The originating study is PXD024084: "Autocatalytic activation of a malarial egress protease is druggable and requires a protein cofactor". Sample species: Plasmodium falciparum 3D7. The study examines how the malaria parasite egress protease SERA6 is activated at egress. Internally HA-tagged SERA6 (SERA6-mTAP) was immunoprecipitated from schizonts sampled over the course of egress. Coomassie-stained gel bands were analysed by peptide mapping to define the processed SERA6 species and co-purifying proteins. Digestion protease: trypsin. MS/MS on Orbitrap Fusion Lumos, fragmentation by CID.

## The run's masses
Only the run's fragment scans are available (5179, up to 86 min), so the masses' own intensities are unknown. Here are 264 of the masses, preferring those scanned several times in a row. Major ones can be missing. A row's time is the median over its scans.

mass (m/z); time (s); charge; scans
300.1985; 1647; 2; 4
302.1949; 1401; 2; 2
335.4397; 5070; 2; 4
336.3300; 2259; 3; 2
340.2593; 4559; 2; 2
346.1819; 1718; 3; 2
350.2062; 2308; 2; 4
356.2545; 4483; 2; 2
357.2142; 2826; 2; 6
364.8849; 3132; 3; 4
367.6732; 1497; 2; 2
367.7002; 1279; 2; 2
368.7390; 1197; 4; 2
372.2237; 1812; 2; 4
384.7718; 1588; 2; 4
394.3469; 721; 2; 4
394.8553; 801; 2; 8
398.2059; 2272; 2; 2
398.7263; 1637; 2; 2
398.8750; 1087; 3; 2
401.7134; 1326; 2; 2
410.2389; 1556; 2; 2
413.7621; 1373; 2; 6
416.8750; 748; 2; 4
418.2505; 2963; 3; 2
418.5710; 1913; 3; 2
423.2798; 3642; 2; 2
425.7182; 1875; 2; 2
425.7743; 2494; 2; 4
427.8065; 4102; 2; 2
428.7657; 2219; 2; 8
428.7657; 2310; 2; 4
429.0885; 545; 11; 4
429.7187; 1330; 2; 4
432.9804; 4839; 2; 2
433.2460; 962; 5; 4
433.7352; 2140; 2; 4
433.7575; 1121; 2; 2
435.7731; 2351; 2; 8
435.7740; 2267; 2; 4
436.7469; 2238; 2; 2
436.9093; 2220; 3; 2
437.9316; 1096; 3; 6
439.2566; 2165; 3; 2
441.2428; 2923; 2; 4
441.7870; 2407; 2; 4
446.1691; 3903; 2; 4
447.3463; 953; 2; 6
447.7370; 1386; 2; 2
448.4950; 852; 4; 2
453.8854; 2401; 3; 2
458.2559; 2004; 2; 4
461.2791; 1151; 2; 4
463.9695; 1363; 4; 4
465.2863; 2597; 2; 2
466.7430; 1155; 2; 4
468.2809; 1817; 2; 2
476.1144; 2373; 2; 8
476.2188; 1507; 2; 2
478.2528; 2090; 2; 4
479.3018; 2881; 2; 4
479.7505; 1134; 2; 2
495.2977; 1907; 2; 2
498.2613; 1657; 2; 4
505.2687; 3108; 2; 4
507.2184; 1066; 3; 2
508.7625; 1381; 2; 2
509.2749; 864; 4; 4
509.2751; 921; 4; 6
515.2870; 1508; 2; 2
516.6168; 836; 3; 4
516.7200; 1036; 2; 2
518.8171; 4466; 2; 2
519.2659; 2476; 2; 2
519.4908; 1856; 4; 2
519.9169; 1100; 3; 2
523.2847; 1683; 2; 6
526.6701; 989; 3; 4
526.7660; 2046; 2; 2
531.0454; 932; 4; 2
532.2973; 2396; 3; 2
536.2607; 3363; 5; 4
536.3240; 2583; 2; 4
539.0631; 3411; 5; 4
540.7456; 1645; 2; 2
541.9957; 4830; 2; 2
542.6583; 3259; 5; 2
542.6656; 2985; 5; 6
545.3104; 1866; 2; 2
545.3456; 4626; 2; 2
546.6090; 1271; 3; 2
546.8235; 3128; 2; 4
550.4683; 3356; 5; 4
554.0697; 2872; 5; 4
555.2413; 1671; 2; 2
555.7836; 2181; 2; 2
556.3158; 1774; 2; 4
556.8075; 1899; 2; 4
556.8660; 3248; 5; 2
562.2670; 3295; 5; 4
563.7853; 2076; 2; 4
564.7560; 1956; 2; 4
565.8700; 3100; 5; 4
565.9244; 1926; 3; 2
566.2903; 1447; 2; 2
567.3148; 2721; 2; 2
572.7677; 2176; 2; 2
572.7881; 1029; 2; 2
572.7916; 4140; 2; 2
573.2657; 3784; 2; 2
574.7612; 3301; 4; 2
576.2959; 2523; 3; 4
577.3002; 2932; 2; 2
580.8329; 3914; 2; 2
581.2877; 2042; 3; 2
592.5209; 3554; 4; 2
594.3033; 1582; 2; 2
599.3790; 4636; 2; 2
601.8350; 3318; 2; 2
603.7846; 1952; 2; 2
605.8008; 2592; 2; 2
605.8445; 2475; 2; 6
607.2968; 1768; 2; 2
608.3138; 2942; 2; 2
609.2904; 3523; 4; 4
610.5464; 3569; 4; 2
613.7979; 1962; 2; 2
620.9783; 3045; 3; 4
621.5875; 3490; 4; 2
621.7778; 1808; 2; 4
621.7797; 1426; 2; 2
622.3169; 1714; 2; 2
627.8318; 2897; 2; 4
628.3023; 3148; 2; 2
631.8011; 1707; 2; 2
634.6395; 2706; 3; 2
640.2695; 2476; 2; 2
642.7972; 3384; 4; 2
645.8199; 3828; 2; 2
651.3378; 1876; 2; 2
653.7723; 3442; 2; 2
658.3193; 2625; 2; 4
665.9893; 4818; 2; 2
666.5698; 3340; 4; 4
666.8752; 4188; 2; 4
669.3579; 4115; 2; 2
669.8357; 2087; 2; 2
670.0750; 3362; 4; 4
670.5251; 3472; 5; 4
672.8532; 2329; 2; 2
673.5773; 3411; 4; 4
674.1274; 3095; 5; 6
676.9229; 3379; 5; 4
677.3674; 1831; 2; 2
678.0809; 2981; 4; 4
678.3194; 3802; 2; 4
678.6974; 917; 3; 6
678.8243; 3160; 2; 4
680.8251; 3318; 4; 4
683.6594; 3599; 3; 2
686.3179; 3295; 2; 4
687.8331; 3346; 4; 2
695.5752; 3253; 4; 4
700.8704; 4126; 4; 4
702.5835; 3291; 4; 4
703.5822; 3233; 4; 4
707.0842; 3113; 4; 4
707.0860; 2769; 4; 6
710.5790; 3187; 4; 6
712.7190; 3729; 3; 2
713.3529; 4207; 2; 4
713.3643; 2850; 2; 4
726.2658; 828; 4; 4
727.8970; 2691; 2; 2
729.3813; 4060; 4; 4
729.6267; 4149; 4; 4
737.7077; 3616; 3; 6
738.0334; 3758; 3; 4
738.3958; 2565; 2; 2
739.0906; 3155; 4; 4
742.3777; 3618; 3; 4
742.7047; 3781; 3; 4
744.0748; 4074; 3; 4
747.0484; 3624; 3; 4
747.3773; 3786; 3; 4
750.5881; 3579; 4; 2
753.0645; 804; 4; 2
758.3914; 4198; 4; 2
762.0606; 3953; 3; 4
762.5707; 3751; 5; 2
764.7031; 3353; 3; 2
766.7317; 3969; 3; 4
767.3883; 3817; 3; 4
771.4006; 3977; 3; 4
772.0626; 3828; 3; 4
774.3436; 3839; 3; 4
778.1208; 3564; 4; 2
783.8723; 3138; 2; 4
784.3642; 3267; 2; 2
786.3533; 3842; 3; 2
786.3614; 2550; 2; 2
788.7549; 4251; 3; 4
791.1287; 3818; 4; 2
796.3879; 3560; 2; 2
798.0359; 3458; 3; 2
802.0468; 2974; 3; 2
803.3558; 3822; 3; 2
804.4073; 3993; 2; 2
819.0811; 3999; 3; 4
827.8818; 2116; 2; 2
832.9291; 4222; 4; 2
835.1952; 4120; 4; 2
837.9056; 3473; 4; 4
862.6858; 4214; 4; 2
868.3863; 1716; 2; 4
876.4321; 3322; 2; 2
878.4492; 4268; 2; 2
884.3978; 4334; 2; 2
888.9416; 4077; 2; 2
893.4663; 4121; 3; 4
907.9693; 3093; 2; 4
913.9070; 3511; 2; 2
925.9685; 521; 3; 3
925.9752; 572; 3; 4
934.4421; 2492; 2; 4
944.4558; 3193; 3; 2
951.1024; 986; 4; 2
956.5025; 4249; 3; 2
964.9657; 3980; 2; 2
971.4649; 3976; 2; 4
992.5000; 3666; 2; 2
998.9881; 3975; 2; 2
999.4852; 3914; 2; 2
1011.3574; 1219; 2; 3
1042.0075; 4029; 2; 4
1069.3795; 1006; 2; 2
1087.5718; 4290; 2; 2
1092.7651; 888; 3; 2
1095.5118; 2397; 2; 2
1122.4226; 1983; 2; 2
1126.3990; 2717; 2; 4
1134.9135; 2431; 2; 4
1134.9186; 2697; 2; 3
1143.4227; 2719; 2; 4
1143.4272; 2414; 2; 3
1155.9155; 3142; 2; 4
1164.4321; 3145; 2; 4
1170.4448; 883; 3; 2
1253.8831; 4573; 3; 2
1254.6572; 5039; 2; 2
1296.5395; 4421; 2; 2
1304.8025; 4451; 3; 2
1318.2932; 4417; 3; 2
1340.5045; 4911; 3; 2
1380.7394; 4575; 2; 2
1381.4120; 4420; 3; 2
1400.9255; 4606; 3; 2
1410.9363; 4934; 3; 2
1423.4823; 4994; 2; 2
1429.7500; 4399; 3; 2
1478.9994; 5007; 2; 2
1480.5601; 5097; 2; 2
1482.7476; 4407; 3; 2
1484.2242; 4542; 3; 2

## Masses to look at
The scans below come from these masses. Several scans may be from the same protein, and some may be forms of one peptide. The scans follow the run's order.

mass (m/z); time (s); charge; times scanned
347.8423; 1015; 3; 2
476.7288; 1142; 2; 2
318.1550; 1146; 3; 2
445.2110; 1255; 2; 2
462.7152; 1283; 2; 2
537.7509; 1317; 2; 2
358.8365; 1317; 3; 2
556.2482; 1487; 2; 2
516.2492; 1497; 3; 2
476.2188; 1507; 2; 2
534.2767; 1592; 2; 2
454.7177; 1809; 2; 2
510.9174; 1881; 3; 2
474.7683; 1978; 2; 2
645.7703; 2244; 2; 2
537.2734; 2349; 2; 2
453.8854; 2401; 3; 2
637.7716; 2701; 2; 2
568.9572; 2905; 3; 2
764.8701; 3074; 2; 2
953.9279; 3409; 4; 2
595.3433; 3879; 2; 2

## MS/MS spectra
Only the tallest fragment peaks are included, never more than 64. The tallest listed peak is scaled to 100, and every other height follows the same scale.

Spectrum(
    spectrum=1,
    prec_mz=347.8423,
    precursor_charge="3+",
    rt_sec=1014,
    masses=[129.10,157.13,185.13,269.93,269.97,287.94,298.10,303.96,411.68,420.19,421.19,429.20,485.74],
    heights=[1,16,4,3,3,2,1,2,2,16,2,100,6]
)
Putative IDs:
1. AIC(+57.02)HTQPSK (fairly high)
Source protein: 60S ribosomal protein L3 (PF3D7_1027800, Q8IJC6)
Peak identities: y1-H2O at 129.10, a2 at 157.13, b2 at 185.13, internal-C(+57.02)H at 298.10, y7-H2O^2 at 420.19, y7^2 at 429.20, y8^2 at 485.74

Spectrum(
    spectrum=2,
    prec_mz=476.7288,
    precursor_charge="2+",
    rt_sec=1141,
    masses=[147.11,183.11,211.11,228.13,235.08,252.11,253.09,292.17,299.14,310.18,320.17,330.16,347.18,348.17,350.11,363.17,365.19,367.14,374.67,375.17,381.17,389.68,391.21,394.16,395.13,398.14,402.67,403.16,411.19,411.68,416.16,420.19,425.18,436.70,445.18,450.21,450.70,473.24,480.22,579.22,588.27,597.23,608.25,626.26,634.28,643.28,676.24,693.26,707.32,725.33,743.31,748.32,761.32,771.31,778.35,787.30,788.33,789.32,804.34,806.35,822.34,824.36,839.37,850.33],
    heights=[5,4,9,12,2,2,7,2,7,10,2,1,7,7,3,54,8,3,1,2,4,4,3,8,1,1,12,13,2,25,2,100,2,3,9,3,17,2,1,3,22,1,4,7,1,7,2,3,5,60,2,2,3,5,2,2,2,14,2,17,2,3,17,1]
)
Putative IDs:
1. INHDYYK (high)
Source protein: Large ribosomal subunit protein uL4 (PF3D7_0507100, Q8I431)
Peak identities: y1 at 147.11, b2-NH3 at 211.11, b2 at 228.13, internal-NH at 252.11, internal-HD at 253.09, y2-H2O at 292.17, y2 at 310.18, b3-H2O at 347.18, b3-NH3 at 348.17, y5^2 at 363.17, b3 at 365.19, internal-NHD at 367.14, y6-H2O^2 at 411.19, y6-NH3^2 at 411.68, internal-HDY at 416.16, y6^2 at 420.19, y3 at 473.24, b4 at 480.22, internal-HDYY at 579.22, y4 at 588.27, b5-NH3 at 626.26, b5 at 643.28, y5-H2O at 707.32, y5 at 725.33, a6 at 778.35, b6-H2O at 788.33, b6-NH3 at 789.32, b6 at 806.35, y6-NH3 at 822.34, y6 at 839.37

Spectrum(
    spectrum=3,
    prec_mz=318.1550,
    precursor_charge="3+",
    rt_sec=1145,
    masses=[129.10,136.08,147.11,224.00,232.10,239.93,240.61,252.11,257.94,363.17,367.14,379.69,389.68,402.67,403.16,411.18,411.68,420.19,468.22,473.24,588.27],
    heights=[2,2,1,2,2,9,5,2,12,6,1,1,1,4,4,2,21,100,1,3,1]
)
Same neutral mass as scan 2, in a different charge state and at about the same time. The peaks in common include that scan's y1, y3, y4, y5^2 and y6^2.
Putative IDs:
1. INHDYYK (high)
Source protein: Large ribosomal subunit protein uL4 (PF3D7_0507100, Q8I431)
Peak identities: y1-H2O at 129.10, imm Y at 136.08, y1 at 147.11, b4-NH3^2 at 232.10, b4^2 at 240.61, internal-NH at 252.11, y5^2 at 363.17, internal-NHD at 367.14, y6-H2O^2 at 411.18, y6-NH3^2 at 411.68, y6^2 at 420.19, y3 at 473.24, y4 at 588.27

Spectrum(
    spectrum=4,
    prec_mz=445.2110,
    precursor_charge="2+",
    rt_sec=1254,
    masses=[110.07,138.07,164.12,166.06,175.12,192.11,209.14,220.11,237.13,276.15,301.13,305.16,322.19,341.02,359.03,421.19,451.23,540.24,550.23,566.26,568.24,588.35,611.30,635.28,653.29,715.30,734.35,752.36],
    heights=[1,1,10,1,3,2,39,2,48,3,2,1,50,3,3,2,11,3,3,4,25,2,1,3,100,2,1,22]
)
Putative IDs:
1. HVSDEFR (high)
Source protein: 60S ribosomal protein L3 (PF3D7_1027800, Q8IJC6)
Peak identities: imm H at 110.07, y1 at 175.12, a2 at 209.14, b2 at 237.13, y2-NH3 at 305.16, y2 at 322.19, b4-H2O at 421.19, y3 at 451.23, a5 at 540.24, b5-H2O at 550.23, y4 at 566.26, b5 at 568.24, y5-H2O at 635.28, y5 at 653.29, b6 at 715.30, y6-H2O at 734.35, y6 at 752.36

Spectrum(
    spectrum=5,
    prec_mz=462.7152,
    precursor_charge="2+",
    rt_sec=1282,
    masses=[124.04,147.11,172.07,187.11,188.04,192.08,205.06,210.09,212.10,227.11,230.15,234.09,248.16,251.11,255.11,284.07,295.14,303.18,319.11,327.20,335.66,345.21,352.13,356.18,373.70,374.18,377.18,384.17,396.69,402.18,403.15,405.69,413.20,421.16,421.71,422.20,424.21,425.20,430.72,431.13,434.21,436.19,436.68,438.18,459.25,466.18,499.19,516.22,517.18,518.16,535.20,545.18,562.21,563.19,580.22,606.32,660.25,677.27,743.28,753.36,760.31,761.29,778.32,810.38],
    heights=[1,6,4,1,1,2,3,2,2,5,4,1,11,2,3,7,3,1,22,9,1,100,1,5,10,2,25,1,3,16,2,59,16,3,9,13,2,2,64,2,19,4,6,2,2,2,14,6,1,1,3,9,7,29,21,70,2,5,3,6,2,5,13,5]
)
Putative IDs:
1. GGGM(+15.99)FNPTK (high)
Source protein: Large ribosomal subunit protein uL4 (PF3D7_0507100, Q8I431)
Peak identities: y1 at 147.11, b3 at 172.07, internal-GM(+15.99) at 205.06, internal-NP at 212.10, y2-H2O at 230.15, y2 at 248.16, b4-CH4SO at 255.11, b4 at 319.11, y3-H2O at 327.20, y3 at 345.21, internal-GM(+15.99)F at 352.13, y7-CH4SO^2 at 373.70, y6^2 at 377.18, y7-H2O^2 at 396.69, b5-CH4SO at 402.18, y7^2 at 405.69, y8-H2O^2 at 425.20, prec-CH4SO^2 at 430.72, y8^2 at 434.21, a5 at 438.18, y4 at 459.25, b5 at 466.18, b6-CH4SO at 516.22, b6-H2O at 562.21, b6-NH3 at 563.19, b6 at 580.22, y5 at 606.32, b7-NH3 at 660.25, b7 at 677.27, y6 at 753.36, b8-H2O at 760.31, b8-NH3 at 761.29, b8 at 778.32, y7 at 810.38

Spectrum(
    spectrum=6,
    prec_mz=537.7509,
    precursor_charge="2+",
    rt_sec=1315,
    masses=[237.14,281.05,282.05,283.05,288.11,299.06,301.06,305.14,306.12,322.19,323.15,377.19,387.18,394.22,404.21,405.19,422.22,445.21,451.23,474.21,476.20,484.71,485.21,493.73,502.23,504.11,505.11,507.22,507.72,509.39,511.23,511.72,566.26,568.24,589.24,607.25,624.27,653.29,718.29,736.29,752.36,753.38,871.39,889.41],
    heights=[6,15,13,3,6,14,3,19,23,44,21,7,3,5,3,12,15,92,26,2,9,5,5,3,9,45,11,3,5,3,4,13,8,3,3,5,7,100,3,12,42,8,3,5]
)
Against scan 4, this peptide measures about 185.08 Da heavier. Shared peaks include that scan's y2, y3, y4, y5 and y6. Shifted by that mass: that scan's b2 to 422.22 (b4 here).
Putative IDs:
1. ANHVSDEFR (high)
Source protein: 60S ribosomal protein L3 (PF3D7_1027800, Q8IJC6)
Peak identities: internal-HV at 237.14, b3-H2O at 305.14, b3-NH3 at 306.12, y2 at 322.19, b3 at 323.15, a4 at 394.22, b4-H2O at 404.21, b4-NH3 at 405.19, b4 at 422.22, y7^2 at 445.21, y3 at 451.23, y8-NH3^2 at 493.73, y8^2 at 502.23, y4 at 566.26, b6-NH3 at 607.25, b6 at 624.27, y5 at 653.29, b7-NH3 at 736.29, y6 at 752.36, y7 at 889.41

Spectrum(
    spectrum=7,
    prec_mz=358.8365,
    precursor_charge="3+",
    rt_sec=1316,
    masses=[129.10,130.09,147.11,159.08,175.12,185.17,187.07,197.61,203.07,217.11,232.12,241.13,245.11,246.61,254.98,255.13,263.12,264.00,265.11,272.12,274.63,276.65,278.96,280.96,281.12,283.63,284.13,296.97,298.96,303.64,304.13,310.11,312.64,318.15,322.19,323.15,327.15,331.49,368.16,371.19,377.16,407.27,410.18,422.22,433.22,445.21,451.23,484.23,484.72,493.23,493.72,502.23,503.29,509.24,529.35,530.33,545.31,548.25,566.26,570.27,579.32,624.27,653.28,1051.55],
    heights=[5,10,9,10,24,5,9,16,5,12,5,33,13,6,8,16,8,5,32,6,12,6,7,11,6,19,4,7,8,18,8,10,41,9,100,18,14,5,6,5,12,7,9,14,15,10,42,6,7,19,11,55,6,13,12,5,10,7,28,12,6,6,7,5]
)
The same neutral mass as scan 6, in a different charge state and at about the same time. The peaks in common include scan 6's b3, b4, b6, y2, y3, y4, y7^2 and y8^2.
Putative IDs:
1. ANHVSDEFR (high)
Source protein: 60S ribosomal protein L3 (PF3D7_1027800, Q8IJC6)
Peak identities: y1 at 175.12, internal-SD at 203.07, y3-H2O^2 at 217.11, b5-NH3^2 at 246.61, b5^2 at 255.13, y4-H2O^2 at 274.63, y4^2 at 283.63, b6-H2O^2 at 303.64, b6-NH3^2 at 304.13, b6^2 at 312.64, y5-H2O^2 at 318.15, y2 at 322.19, b3 at 323.15, y5^2 at 327.15, b7-H2O^2 at 368.16, b7^2 at 377.16, b4 at 422.22, y3-H2O at 433.22, y7^2 at 445.21, y3 at 451.23, y8-H2O^2 at 493.23, y8-NH3^2 at 493.72, y8^2 at 502.23, b5 at 509.24, y4-H2O at 548.25, y4 at 566.26, b6 at 624.27

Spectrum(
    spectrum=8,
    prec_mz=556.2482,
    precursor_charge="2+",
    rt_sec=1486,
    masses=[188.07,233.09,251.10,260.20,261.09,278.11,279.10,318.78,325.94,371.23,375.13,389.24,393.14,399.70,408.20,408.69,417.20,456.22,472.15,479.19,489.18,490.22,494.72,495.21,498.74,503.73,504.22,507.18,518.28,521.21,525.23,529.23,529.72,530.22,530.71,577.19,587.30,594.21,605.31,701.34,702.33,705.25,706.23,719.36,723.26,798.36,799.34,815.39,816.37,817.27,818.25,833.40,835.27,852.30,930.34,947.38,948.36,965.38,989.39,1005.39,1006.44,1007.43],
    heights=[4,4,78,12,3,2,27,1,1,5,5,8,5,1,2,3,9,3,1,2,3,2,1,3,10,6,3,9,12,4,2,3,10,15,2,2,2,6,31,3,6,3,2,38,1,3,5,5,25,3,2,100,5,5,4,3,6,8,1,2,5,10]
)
Putative IDs:
1. DYNNSEELK (high)
Source protein: Merozoite surface protein MSA180 (PF3D7_1014100, Q8IJQ4)
Peak identities: a2 at 251.10, y2 at 260.20, b2-H2O at 261.09, internal-YN at 278.11, b2 at 279.10, y3-H2O at 371.23, b3-H2O at 375.13, y3 at 389.24, b3 at 393.14, y7-H2O^2 at 408.20, y7-NH3^2 at 408.69, y7^2 at 417.20, a4 at 479.19, y8-NH3^2 at 490.22, y8^2 at 498.74, b4 at 507.18, y4 at 518.28, b5-NH3 at 577.19, y5-H2O at 587.30, b5 at 594.21, y5 at 605.31, y6-H2O at 701.34, y6-NH3 at 702.33, b6-H2O at 705.25, b6-NH3 at 706.23, y6 at 719.36, b6 at 723.26, y7-H2O at 815.39, y7-NH3 at 816.37, y7 at 833.40, b7-NH3 at 835.27, b7 at 852.30, b8-H2O at 947.38, b8-NH3 at 948.36, b8 at 965.38

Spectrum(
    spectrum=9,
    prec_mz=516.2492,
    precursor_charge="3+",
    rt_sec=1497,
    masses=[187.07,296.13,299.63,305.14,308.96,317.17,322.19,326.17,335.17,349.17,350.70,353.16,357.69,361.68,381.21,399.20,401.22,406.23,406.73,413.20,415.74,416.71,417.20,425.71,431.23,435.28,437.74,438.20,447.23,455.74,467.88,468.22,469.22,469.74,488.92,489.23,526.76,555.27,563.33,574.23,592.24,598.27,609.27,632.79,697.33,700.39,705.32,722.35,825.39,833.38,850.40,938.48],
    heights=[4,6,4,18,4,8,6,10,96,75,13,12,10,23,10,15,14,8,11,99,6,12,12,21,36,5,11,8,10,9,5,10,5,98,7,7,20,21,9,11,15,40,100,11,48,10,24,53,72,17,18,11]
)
Putative IDs:
1. AHIM(+15.99)EVQINGGSM(+15.99)K (high)
Source protein: 60S ribosomal protein L3 (PF3D7_1027800, Q8IJC6)
Peak identities: y6-H2O^2 at 296.13, b5^2 at 299.63, y6^2 at 305.14, b3 at 322.19, b6^2 at 349.17, y7-NH3^2 at 353.16, y7^2 at 361.68, b7^2 at 413.20, y8-H2O^2 at 416.71, y8-NH3^2 at 417.20, y8^2 at 425.71, y5-CH4SO at 431.23, y4 at 438.20, b8^2 at 469.74, b9^2 at 526.76, b10^2 at 555.27, y6-NH3 at 592.24, b5 at 598.27, y6 at 609.27, b6 at 697.33, y7-NH3 at 705.32, y7 at 722.35, b7 at 825.39, y8-NH3 at 833.38, y8 at 850.40, b8 at 938.48

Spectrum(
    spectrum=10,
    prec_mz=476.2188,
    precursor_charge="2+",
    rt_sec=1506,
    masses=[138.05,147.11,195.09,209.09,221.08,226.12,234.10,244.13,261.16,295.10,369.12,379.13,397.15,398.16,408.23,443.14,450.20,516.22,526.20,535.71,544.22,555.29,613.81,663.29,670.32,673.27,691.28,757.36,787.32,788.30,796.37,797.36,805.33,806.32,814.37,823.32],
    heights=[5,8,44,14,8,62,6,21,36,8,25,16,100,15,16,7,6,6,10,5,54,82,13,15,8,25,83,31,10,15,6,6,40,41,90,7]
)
Putative IDs:
1. HGSDFFNK (high)
Source protein: Eukaryotic translation initiation factor 3 subunit M (PF3D7_0418200, Q8I1Q5)
Peak identities: y1 at 147.11, b2 at 195.09, y2-NH3 at 244.13, y2 at 261.16, b4-H2O at 379.13, b4 at 397.15, y3 at 408.23, a5 at 516.22, b5-H2O at 526.20, b5 at 544.22, y4 at 555.29, a6 at 663.29, y5 at 670.32, b6-H2O at 673.27, b6 at 691.28, y6 at 757.36, b7-NH3 at 788.30, y7-H2O at 796.37, b7 at 805.33, y7 at 814.37

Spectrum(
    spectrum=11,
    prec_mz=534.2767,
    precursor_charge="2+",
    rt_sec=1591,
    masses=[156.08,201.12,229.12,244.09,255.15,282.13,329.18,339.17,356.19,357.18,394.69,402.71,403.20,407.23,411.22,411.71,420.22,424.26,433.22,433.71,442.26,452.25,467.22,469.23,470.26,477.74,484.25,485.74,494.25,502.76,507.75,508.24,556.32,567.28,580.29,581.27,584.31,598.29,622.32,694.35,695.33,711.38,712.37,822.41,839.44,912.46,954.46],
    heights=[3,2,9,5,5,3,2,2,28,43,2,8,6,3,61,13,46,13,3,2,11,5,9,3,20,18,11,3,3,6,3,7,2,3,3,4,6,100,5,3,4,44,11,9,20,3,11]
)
Putative IDs:
1. IDQINQTVH (high)
Source protein: Eukaryotic translation initiation factor 3 subunit M (PF3D7_0418200, Q8I1Q5)
Peak identities: y1 at 156.08, a2 at 201.12, b2 at 229.12, internal-DQ at 244.09, y2 at 255.15, a3 at 329.18, b3-H2O at 339.17, y3 at 356.19, b3 at 357.18, y7-H2O^2 at 411.22, y7-NH3^2 at 411.71, y7^2 at 420.22, a4 at 442.26, b4-H2O at 452.25, y4-NH3 at 467.22, b4 at 470.26, y8^2 at 477.74, y4 at 484.25, b5-NH3 at 567.28, y5-NH3 at 581.27, b5 at 584.31, y5 at 598.29, b6-H2O at 694.35, b6-NH3 at 695.33, y6 at 711.38, b6 at 712.37, y7-NH3 at 822.41, y7 at 839.44, y8 at 954.46

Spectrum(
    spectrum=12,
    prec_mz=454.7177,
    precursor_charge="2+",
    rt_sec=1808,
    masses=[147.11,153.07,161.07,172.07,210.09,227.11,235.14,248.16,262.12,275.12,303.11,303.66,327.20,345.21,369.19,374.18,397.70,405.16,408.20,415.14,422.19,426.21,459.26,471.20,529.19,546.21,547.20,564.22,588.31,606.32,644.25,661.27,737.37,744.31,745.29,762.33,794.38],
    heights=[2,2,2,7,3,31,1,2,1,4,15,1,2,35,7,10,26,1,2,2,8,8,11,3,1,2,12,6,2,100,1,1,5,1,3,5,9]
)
Relative to scan 5, the neutral mass is about 16.00 Da lighter. Recurring here: scan 5's b3, y1, y2, y3, y4 and y5. Moved by the same mass: that scan's b4 to 303.11, b6 to 564.22, b7 to 661.27, b8 to 762.33, y6 to 737.37.
Putative IDs:
1. GGGMFNPTK (high)
Source protein: Large ribosomal subunit protein uL4 (PF3D7_0507100, Q8I431)
Peak identities: y1 at 147.11, b3 at 172.07, y2 at 248.16, internal-FN at 262.12, a4 at 275.12, b4 at 303.11, y5^2 at 303.66, y3-H2O at 327.20, y3 at 345.21, y6^2 at 369.19, y7^2 at 397.70, y8^2 at 426.21, y4 at 459.26, b6-H2O at 546.21, b6-NH3 at 547.20, b6 at 564.22, y5-H2O at 588.31, y5 at 606.32, b7-NH3 at 644.25, b7 at 661.27, y6 at 737.37, b8-H2O at 744.31, b8-NH3 at 745.29, b8 at 762.33, y7 at 794.38

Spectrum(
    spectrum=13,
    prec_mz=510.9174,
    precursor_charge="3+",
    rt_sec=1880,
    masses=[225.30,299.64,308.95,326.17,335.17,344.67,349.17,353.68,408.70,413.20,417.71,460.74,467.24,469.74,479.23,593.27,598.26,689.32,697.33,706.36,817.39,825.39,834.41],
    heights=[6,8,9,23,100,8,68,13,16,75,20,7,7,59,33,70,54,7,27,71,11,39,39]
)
Relative to scan 9, this peptide measures about 16.00 Da lighter. The peaks in common include that scan's b5, b5^2, b6, b6^2, b7, b7^2 and b8^2. Shifted by that mass, divided by the ion's charge: scan 9's y6 to 593.27, y7 to 706.36, y7^2 to 353.68, y8 to 834.41, y8^2 to 417.71.
Putative IDs:
1. AHIM(+15.99)EVQINGGSMK (fairly high)
Source protein: 60S ribosomal protein L3 (PF3D7_1027800, Q8IJC6)
Peak identities: b5^2 at 299.64, y7-H2O^2 at 344.67, b6^2 at 349.17, y7^2 at 353.68, y8-H2O^2 at 408.70, b7^2 at 413.20, y8^2 at 417.71, b8-H2O^2 at 460.74, y9^2 at 467.24, b8^2 at 469.74, y5 at 479.23, y6 at 593.27, b5 at 598.26, y7-NH3 at 689.32, b6 at 697.33, y7 at 706.36, y8-NH3 at 817.39, b7 at 825.39, y8 at 834.41

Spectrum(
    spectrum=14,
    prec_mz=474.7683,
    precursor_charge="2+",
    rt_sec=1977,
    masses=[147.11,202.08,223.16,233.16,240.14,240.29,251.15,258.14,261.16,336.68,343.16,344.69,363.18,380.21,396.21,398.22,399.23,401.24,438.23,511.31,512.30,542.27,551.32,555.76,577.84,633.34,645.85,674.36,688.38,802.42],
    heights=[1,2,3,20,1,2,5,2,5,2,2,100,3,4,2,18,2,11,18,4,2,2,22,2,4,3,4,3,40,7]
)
Putative IDs:
1. FLHIYQK (high)
Source protein: Eukaryotic translation initiation factor 3 subunit M (PF3D7_0418200, Q8I1Q5)
Peak identities: y1 at 147.11, internal-LH-CO at 223.16, a2 at 233.16, internal-LH at 251.15, y2-NH3 at 258.14, b2 at 261.16, y5^2 at 344.69, b3-H2O at 380.21, b3 at 398.22, y6^2 at 401.24, y3 at 438.23, b4 at 511.31, internal-HIYQ at 542.27, y4 at 551.32, b5 at 674.36, y5 at 688.38, b6 at 802.42

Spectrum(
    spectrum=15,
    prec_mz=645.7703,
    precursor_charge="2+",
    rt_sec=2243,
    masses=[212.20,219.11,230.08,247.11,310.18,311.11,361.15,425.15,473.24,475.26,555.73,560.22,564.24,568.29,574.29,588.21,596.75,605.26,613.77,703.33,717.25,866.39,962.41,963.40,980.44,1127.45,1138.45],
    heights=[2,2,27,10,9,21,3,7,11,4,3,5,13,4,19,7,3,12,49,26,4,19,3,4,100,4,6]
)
Putative IDs:
1. YM(+15.99)NYETYYK (high)
Source protein: Merozoite surface protein MSA180 (PF3D7_1014100, Q8IJQ4)
Peak identities: b2-CH4SO at 247.11, y2 at 310.18, b2 at 311.11, b3-CH4SO at 361.15, b3 at 425.15, y3 at 473.24, y8-NH3^2 at 555.73, a4 at 560.22, y8^2 at 564.24, y4 at 574.29, b4 at 588.21, prec-CH4SO^2 at 613.77, y5 at 703.33, b5 at 717.25, y6 at 866.39, y7-NH3 at 963.40, y7 at 980.44

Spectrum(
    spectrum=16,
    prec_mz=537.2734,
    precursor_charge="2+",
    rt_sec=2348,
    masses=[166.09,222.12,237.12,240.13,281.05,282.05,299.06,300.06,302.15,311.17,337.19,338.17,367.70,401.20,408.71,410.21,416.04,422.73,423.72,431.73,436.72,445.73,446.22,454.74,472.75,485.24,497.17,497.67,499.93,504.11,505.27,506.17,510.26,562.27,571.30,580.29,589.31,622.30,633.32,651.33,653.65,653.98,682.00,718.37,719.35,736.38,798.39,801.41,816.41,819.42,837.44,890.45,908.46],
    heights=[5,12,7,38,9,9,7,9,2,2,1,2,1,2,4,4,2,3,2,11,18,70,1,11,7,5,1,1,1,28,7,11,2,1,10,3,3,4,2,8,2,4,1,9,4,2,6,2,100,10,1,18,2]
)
Putative IDs:
1. EKPPHFTAF (high)
Source protein: 60S ribosomal protein L3 (PF3D7_1027800, Q8IJC6)
Peak identities: y1 at 166.09, y2 at 237.12, b2-H2O at 240.13, b3-H2O at 337.19, y3 at 338.17, y7^2 at 408.71, b7-H2O^2 at 410.21, b8-H2O^2 at 445.73, b8-NH3^2 at 446.22, b8^2 at 454.74, y8^2 at 472.75, y4 at 485.24, b5-H2O at 571.30, internal-PPHFT at 580.29, b5 at 589.31, y5 at 622.30, internal-PPHFTA at 651.33, b6-H2O at 718.37, y6 at 719.35, b6 at 736.38, y7-H2O at 798.39, y7 at 816.41, b7-H2O at 819.42, b8-H2O at 890.45, b8 at 908.46

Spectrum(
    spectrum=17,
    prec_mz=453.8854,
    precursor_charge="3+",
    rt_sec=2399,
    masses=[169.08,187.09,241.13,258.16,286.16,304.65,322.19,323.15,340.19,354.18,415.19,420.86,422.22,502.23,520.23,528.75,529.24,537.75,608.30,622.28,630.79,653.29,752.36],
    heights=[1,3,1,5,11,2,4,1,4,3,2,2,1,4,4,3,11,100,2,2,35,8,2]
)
Compared with scan 7, the neutral mass is about 285.15 Da heavier. Shared peaks include that scan's y2 and y8^2. Shifted by that mass: scan 7's b3 to 608.30 (b5 here).
Putative IDs:
1. VWANHVSDEFR (high)
Source protein: 60S ribosomal protein L3 (PF3D7_1027800, Q8IJC6)
Peak identities: a2 at 258.16, b2 at 286.16, b5^2 at 304.65, y2 at 322.19, internal-ANH at 323.15, b6^2 at 354.18, y10^3 at 420.86, internal-ANHV at 422.22, y8^2 at 502.23, y9-H2O^2 at 528.75, y9-NH3^2 at 529.24, y9^2 at 537.75, b5 at 608.30, y10-NH3^2 at 622.28, y10^2 at 630.79, y5 at 653.29, y6 at 752.36

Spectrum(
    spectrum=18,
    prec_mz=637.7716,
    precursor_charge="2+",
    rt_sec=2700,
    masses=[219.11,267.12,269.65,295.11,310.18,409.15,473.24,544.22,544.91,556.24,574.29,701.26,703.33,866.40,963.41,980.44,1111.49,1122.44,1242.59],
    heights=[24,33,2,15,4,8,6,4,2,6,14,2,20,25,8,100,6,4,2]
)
Against scan 15, the neutral mass is about 16.00 Da lighter. The peaks in common include scan 15's y2, y3, y4, y5, y6 and y7. Shifted by that mass, divided by the ion's charge: that scan's b2 to 295.11, b3 to 409.15, b5 to 701.26, y8^2 to 556.24.
Putative IDs:
1. YMNYETYYK (high)
Source protein: Merozoite surface protein MSA180 (PF3D7_1014100, Q8IJQ4)
Peak identities: a2 at 267.12, b2 at 295.11, y2 at 310.18, b3 at 409.15, y3 at 473.24, y8^2 at 556.24, y4 at 574.29, b5 at 701.26, y5 at 703.33, y6 at 866.40, y7-NH3 at 963.41, y7 at 980.44

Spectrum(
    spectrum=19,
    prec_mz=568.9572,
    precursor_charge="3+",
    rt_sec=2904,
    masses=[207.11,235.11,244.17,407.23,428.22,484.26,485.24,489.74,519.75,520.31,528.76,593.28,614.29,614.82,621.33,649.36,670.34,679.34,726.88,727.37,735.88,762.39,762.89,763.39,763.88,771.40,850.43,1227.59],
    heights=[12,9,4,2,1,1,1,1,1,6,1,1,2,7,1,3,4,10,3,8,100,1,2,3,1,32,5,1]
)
Putative IDs:
1. YALEHIQNSELYPK (high)
Source protein: Merozoite surface protein MSA180 (PF3D7_1014100, Q8IJQ4)
Peak identities: a2 at 207.11, b2 at 235.11, y2 at 244.17, y3 at 407.23, b7^2 at 428.22, b8^2 at 485.24, y8^2 at 489.74, b9-H2O^2 at 519.75, y4 at 520.31, b9^2 at 528.76, b10^2 at 593.28, b5 at 614.29, y10^2 at 614.82, y5 at 649.36, y11-H2O^2 at 670.34, y11^2 at 679.34, y12-H2O^2 at 726.88, b6 at 727.37, y12^2 at 735.88, y13-H2O^2 at 762.39, y13-NH3^2 at 762.89, y13-NH3^2+i at 763.39, y13^2 at 771.40, y7 at 850.43

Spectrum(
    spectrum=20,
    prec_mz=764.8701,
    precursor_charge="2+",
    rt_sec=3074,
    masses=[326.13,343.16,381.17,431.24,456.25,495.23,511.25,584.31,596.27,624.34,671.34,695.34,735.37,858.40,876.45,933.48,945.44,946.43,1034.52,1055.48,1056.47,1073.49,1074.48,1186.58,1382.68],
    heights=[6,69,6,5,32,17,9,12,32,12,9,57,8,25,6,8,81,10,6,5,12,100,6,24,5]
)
Putative IDs:
1. NDLIQSVYTNM(+15.99)SK (high)
Source protein: Large ribosomal subunit protein uL4 (PF3D7_0507100, Q8I431)
Peak identities: b3-NH3 at 326.13, b3 at 343.16, b4 at 456.25, y4 at 495.23, b5 at 584.31, y5 at 596.27, b6 at 671.34, y6-CH4SO at 695.34, y7 at 858.40, b8 at 933.48, y8 at 945.44, b9 at 1034.52, y9-H2O at 1055.48, y9-NH3 at 1056.47, y9 at 1073.49, y10 at 1186.58

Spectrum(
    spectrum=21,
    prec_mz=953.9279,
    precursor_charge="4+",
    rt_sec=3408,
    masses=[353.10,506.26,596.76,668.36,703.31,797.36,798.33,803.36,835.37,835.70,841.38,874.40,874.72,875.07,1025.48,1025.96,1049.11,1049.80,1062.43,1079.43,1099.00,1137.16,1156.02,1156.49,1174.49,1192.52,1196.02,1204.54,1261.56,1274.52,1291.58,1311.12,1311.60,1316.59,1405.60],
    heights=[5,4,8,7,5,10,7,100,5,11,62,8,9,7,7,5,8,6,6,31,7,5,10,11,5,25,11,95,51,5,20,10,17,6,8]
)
Putative IDs:
1. EHYIYDEEIVNPNM(+15.99)DNINTHTEEDNVYVSATK (fairly high)
Source protein: Merozoite surface protein MSA180 (PF3D7_1014100, Q8IJQ4)
Peak identities: b9^2 at 596.76, y6 at 668.36, b11^2 at 703.31, y14^2 at 797.36, y21^3 at 803.36, y22^3 at 841.38, y23^3 at 874.40, y18^2 at 1025.48, b26^3 at 1049.11, b8 at 1079.43, y19^2 at 1099.00, y20^2 at 1156.02, b9-H2O at 1174.49, b9 at 1192.52, y21-NH3^2 at 1196.02, y21^2 at 1204.54, y22^2 at 1261.56, b10 at 1291.58, b11 at 1405.60

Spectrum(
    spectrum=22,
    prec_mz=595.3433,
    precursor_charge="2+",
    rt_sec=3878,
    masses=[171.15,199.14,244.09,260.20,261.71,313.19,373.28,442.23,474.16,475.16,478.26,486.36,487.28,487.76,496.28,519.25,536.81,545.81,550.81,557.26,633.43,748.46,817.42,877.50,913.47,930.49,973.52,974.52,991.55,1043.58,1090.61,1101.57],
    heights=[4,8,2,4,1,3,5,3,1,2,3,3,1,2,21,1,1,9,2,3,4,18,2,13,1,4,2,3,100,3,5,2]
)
Putative IDs:
1. VVNEDFLLLK (high)
Source protein: 60S ribosomal protein L3 (PF3D7_1027800, Q8IJC6)
Peak identities: a2 at 171.15, b2 at 199.14, internal-NE at 244.09, y2 at 260.20, b3 at 313.19, y3 at 373.28, b4 at 442.23, y4 at 486.36, y8-H2O^2 at 487.28, y8-NH3^2 at 487.76, y8^2 at 496.28, y9-H2O^2 at 536.81, y9^2 at 545.81, b5 at 557.26, y5 at 633.43, y6 at 748.46, b7 at 817.42, y7 at 877.50, b8-NH3 at 913.47, b8 at 930.49, y8-H2O at 973.52, y8-NH3 at 974.52, y8 at 991.55, b9 at 1043.58, y9 at 1090.61

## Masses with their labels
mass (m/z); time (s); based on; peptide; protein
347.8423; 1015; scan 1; AIC(+57.02)HTQPSK; 60S ribosomal protein L3 (Q8IJC6)
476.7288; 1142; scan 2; INHDYYK; Large ribosomal subunit protein uL4 (Q8I431)
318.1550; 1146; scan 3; INHDYYK; Large ribosomal subunit protein uL4 (Q8I431)
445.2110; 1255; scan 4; HVSDEFR; 60S ribosomal protein L3 (Q8IJC6)
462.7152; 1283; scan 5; GGGM(+15.99)FNPTK; Large ribosomal subunit protein uL4 (Q8I431)
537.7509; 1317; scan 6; ANHVSDEFR; 60S ribosomal protein L3 (Q8IJC6)
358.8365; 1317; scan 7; ANHVSDEFR; 60S ribosomal protein L3 (Q8IJC6)
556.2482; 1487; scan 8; DYNNSEELK; Merozoite surface protein MSA180 (Q8IJQ4)
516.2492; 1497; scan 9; AHIM(+15.99)EVQINGGSM(+15.99)K; 60S ribosomal protein L3 (Q8IJC6)
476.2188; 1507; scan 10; HGSDFFNK; Eukaryotic translation initiation factor 3 subunit M (Q8I1Q5)
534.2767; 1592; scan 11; IDQINQTVH; Eukaryotic translation initiation factor 3 subunit M (Q8I1Q5)
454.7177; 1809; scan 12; GGGMFNPTK; Large ribosomal subunit protein uL4 (Q8I431)
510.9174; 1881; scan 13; AHIM(+15.99)EVQINGGSMK; 60S ribosomal protein L3 (Q8IJC6)
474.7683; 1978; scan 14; FLHIYQK; Eukaryotic translation initiation factor 3 subunit M (Q8I1Q5)
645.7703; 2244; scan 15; YM(+15.99)NYETYYK; Merozoite surface protein MSA180 (Q8IJQ4)
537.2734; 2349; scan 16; EKPPHFTAF; 60S ribosomal protein L3 (Q8IJC6)
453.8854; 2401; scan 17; VWANHVSDEFR; 60S ribosomal protein L3 (Q8IJC6)
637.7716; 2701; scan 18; YMNYETYYK; Merozoite surface protein MSA180 (Q8IJQ4)
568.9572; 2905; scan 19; YALEHIQNSELYPK; Merozoite surface protein MSA180 (Q8IJQ4)
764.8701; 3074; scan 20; NDLIQSVYTNM(+15.99)SK; Large ribosomal subunit protein uL4 (Q8I431)
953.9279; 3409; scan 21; EHYIYDEEIVNPNM(+15.99)DNINTHTEEDNVYVSATK; Merozoite surface protein MSA180 (Q8IJQ4)
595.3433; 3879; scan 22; VVNEDFLLLK; 60S ribosomal protein L3 (Q8IJC6)

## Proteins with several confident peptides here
- Scans 1, 4, 6, 7, 9, 13, 16, 17 and 22: 7 peptides of 60S ribosomal protein L3 (PF3D7_1027800, Q8IJC6). These scans cover residues 38-46, 105-115, 157-165, 173-186 and 313-322 of its 386 residues.
- Scans 2, 3, 5, 12 and 20: 3 peptides of Large ribosomal subunit protein uL4 (PF3D7_0507100, Q8I431). These scans cover residues 34-46, 98-106 and 371-377 of its 411 residues.
- Scans 8, 15, 18, 19 and 21: 4 peptides of Merozoite surface protein MSA180 (PF3D7_1014100, Q8IJQ4). These scans cover residues 51-73, 235-266 and 289-297 of its 1455 residues.
- Scans 10, 11 and 14: 3 peptides of Eukaryotic translation initiation factor 3 subunit M (PF3D7_0418200, Q8I1Q5). These scans cover residues 43-49, 314-321 and 381-389 of its 429 residues.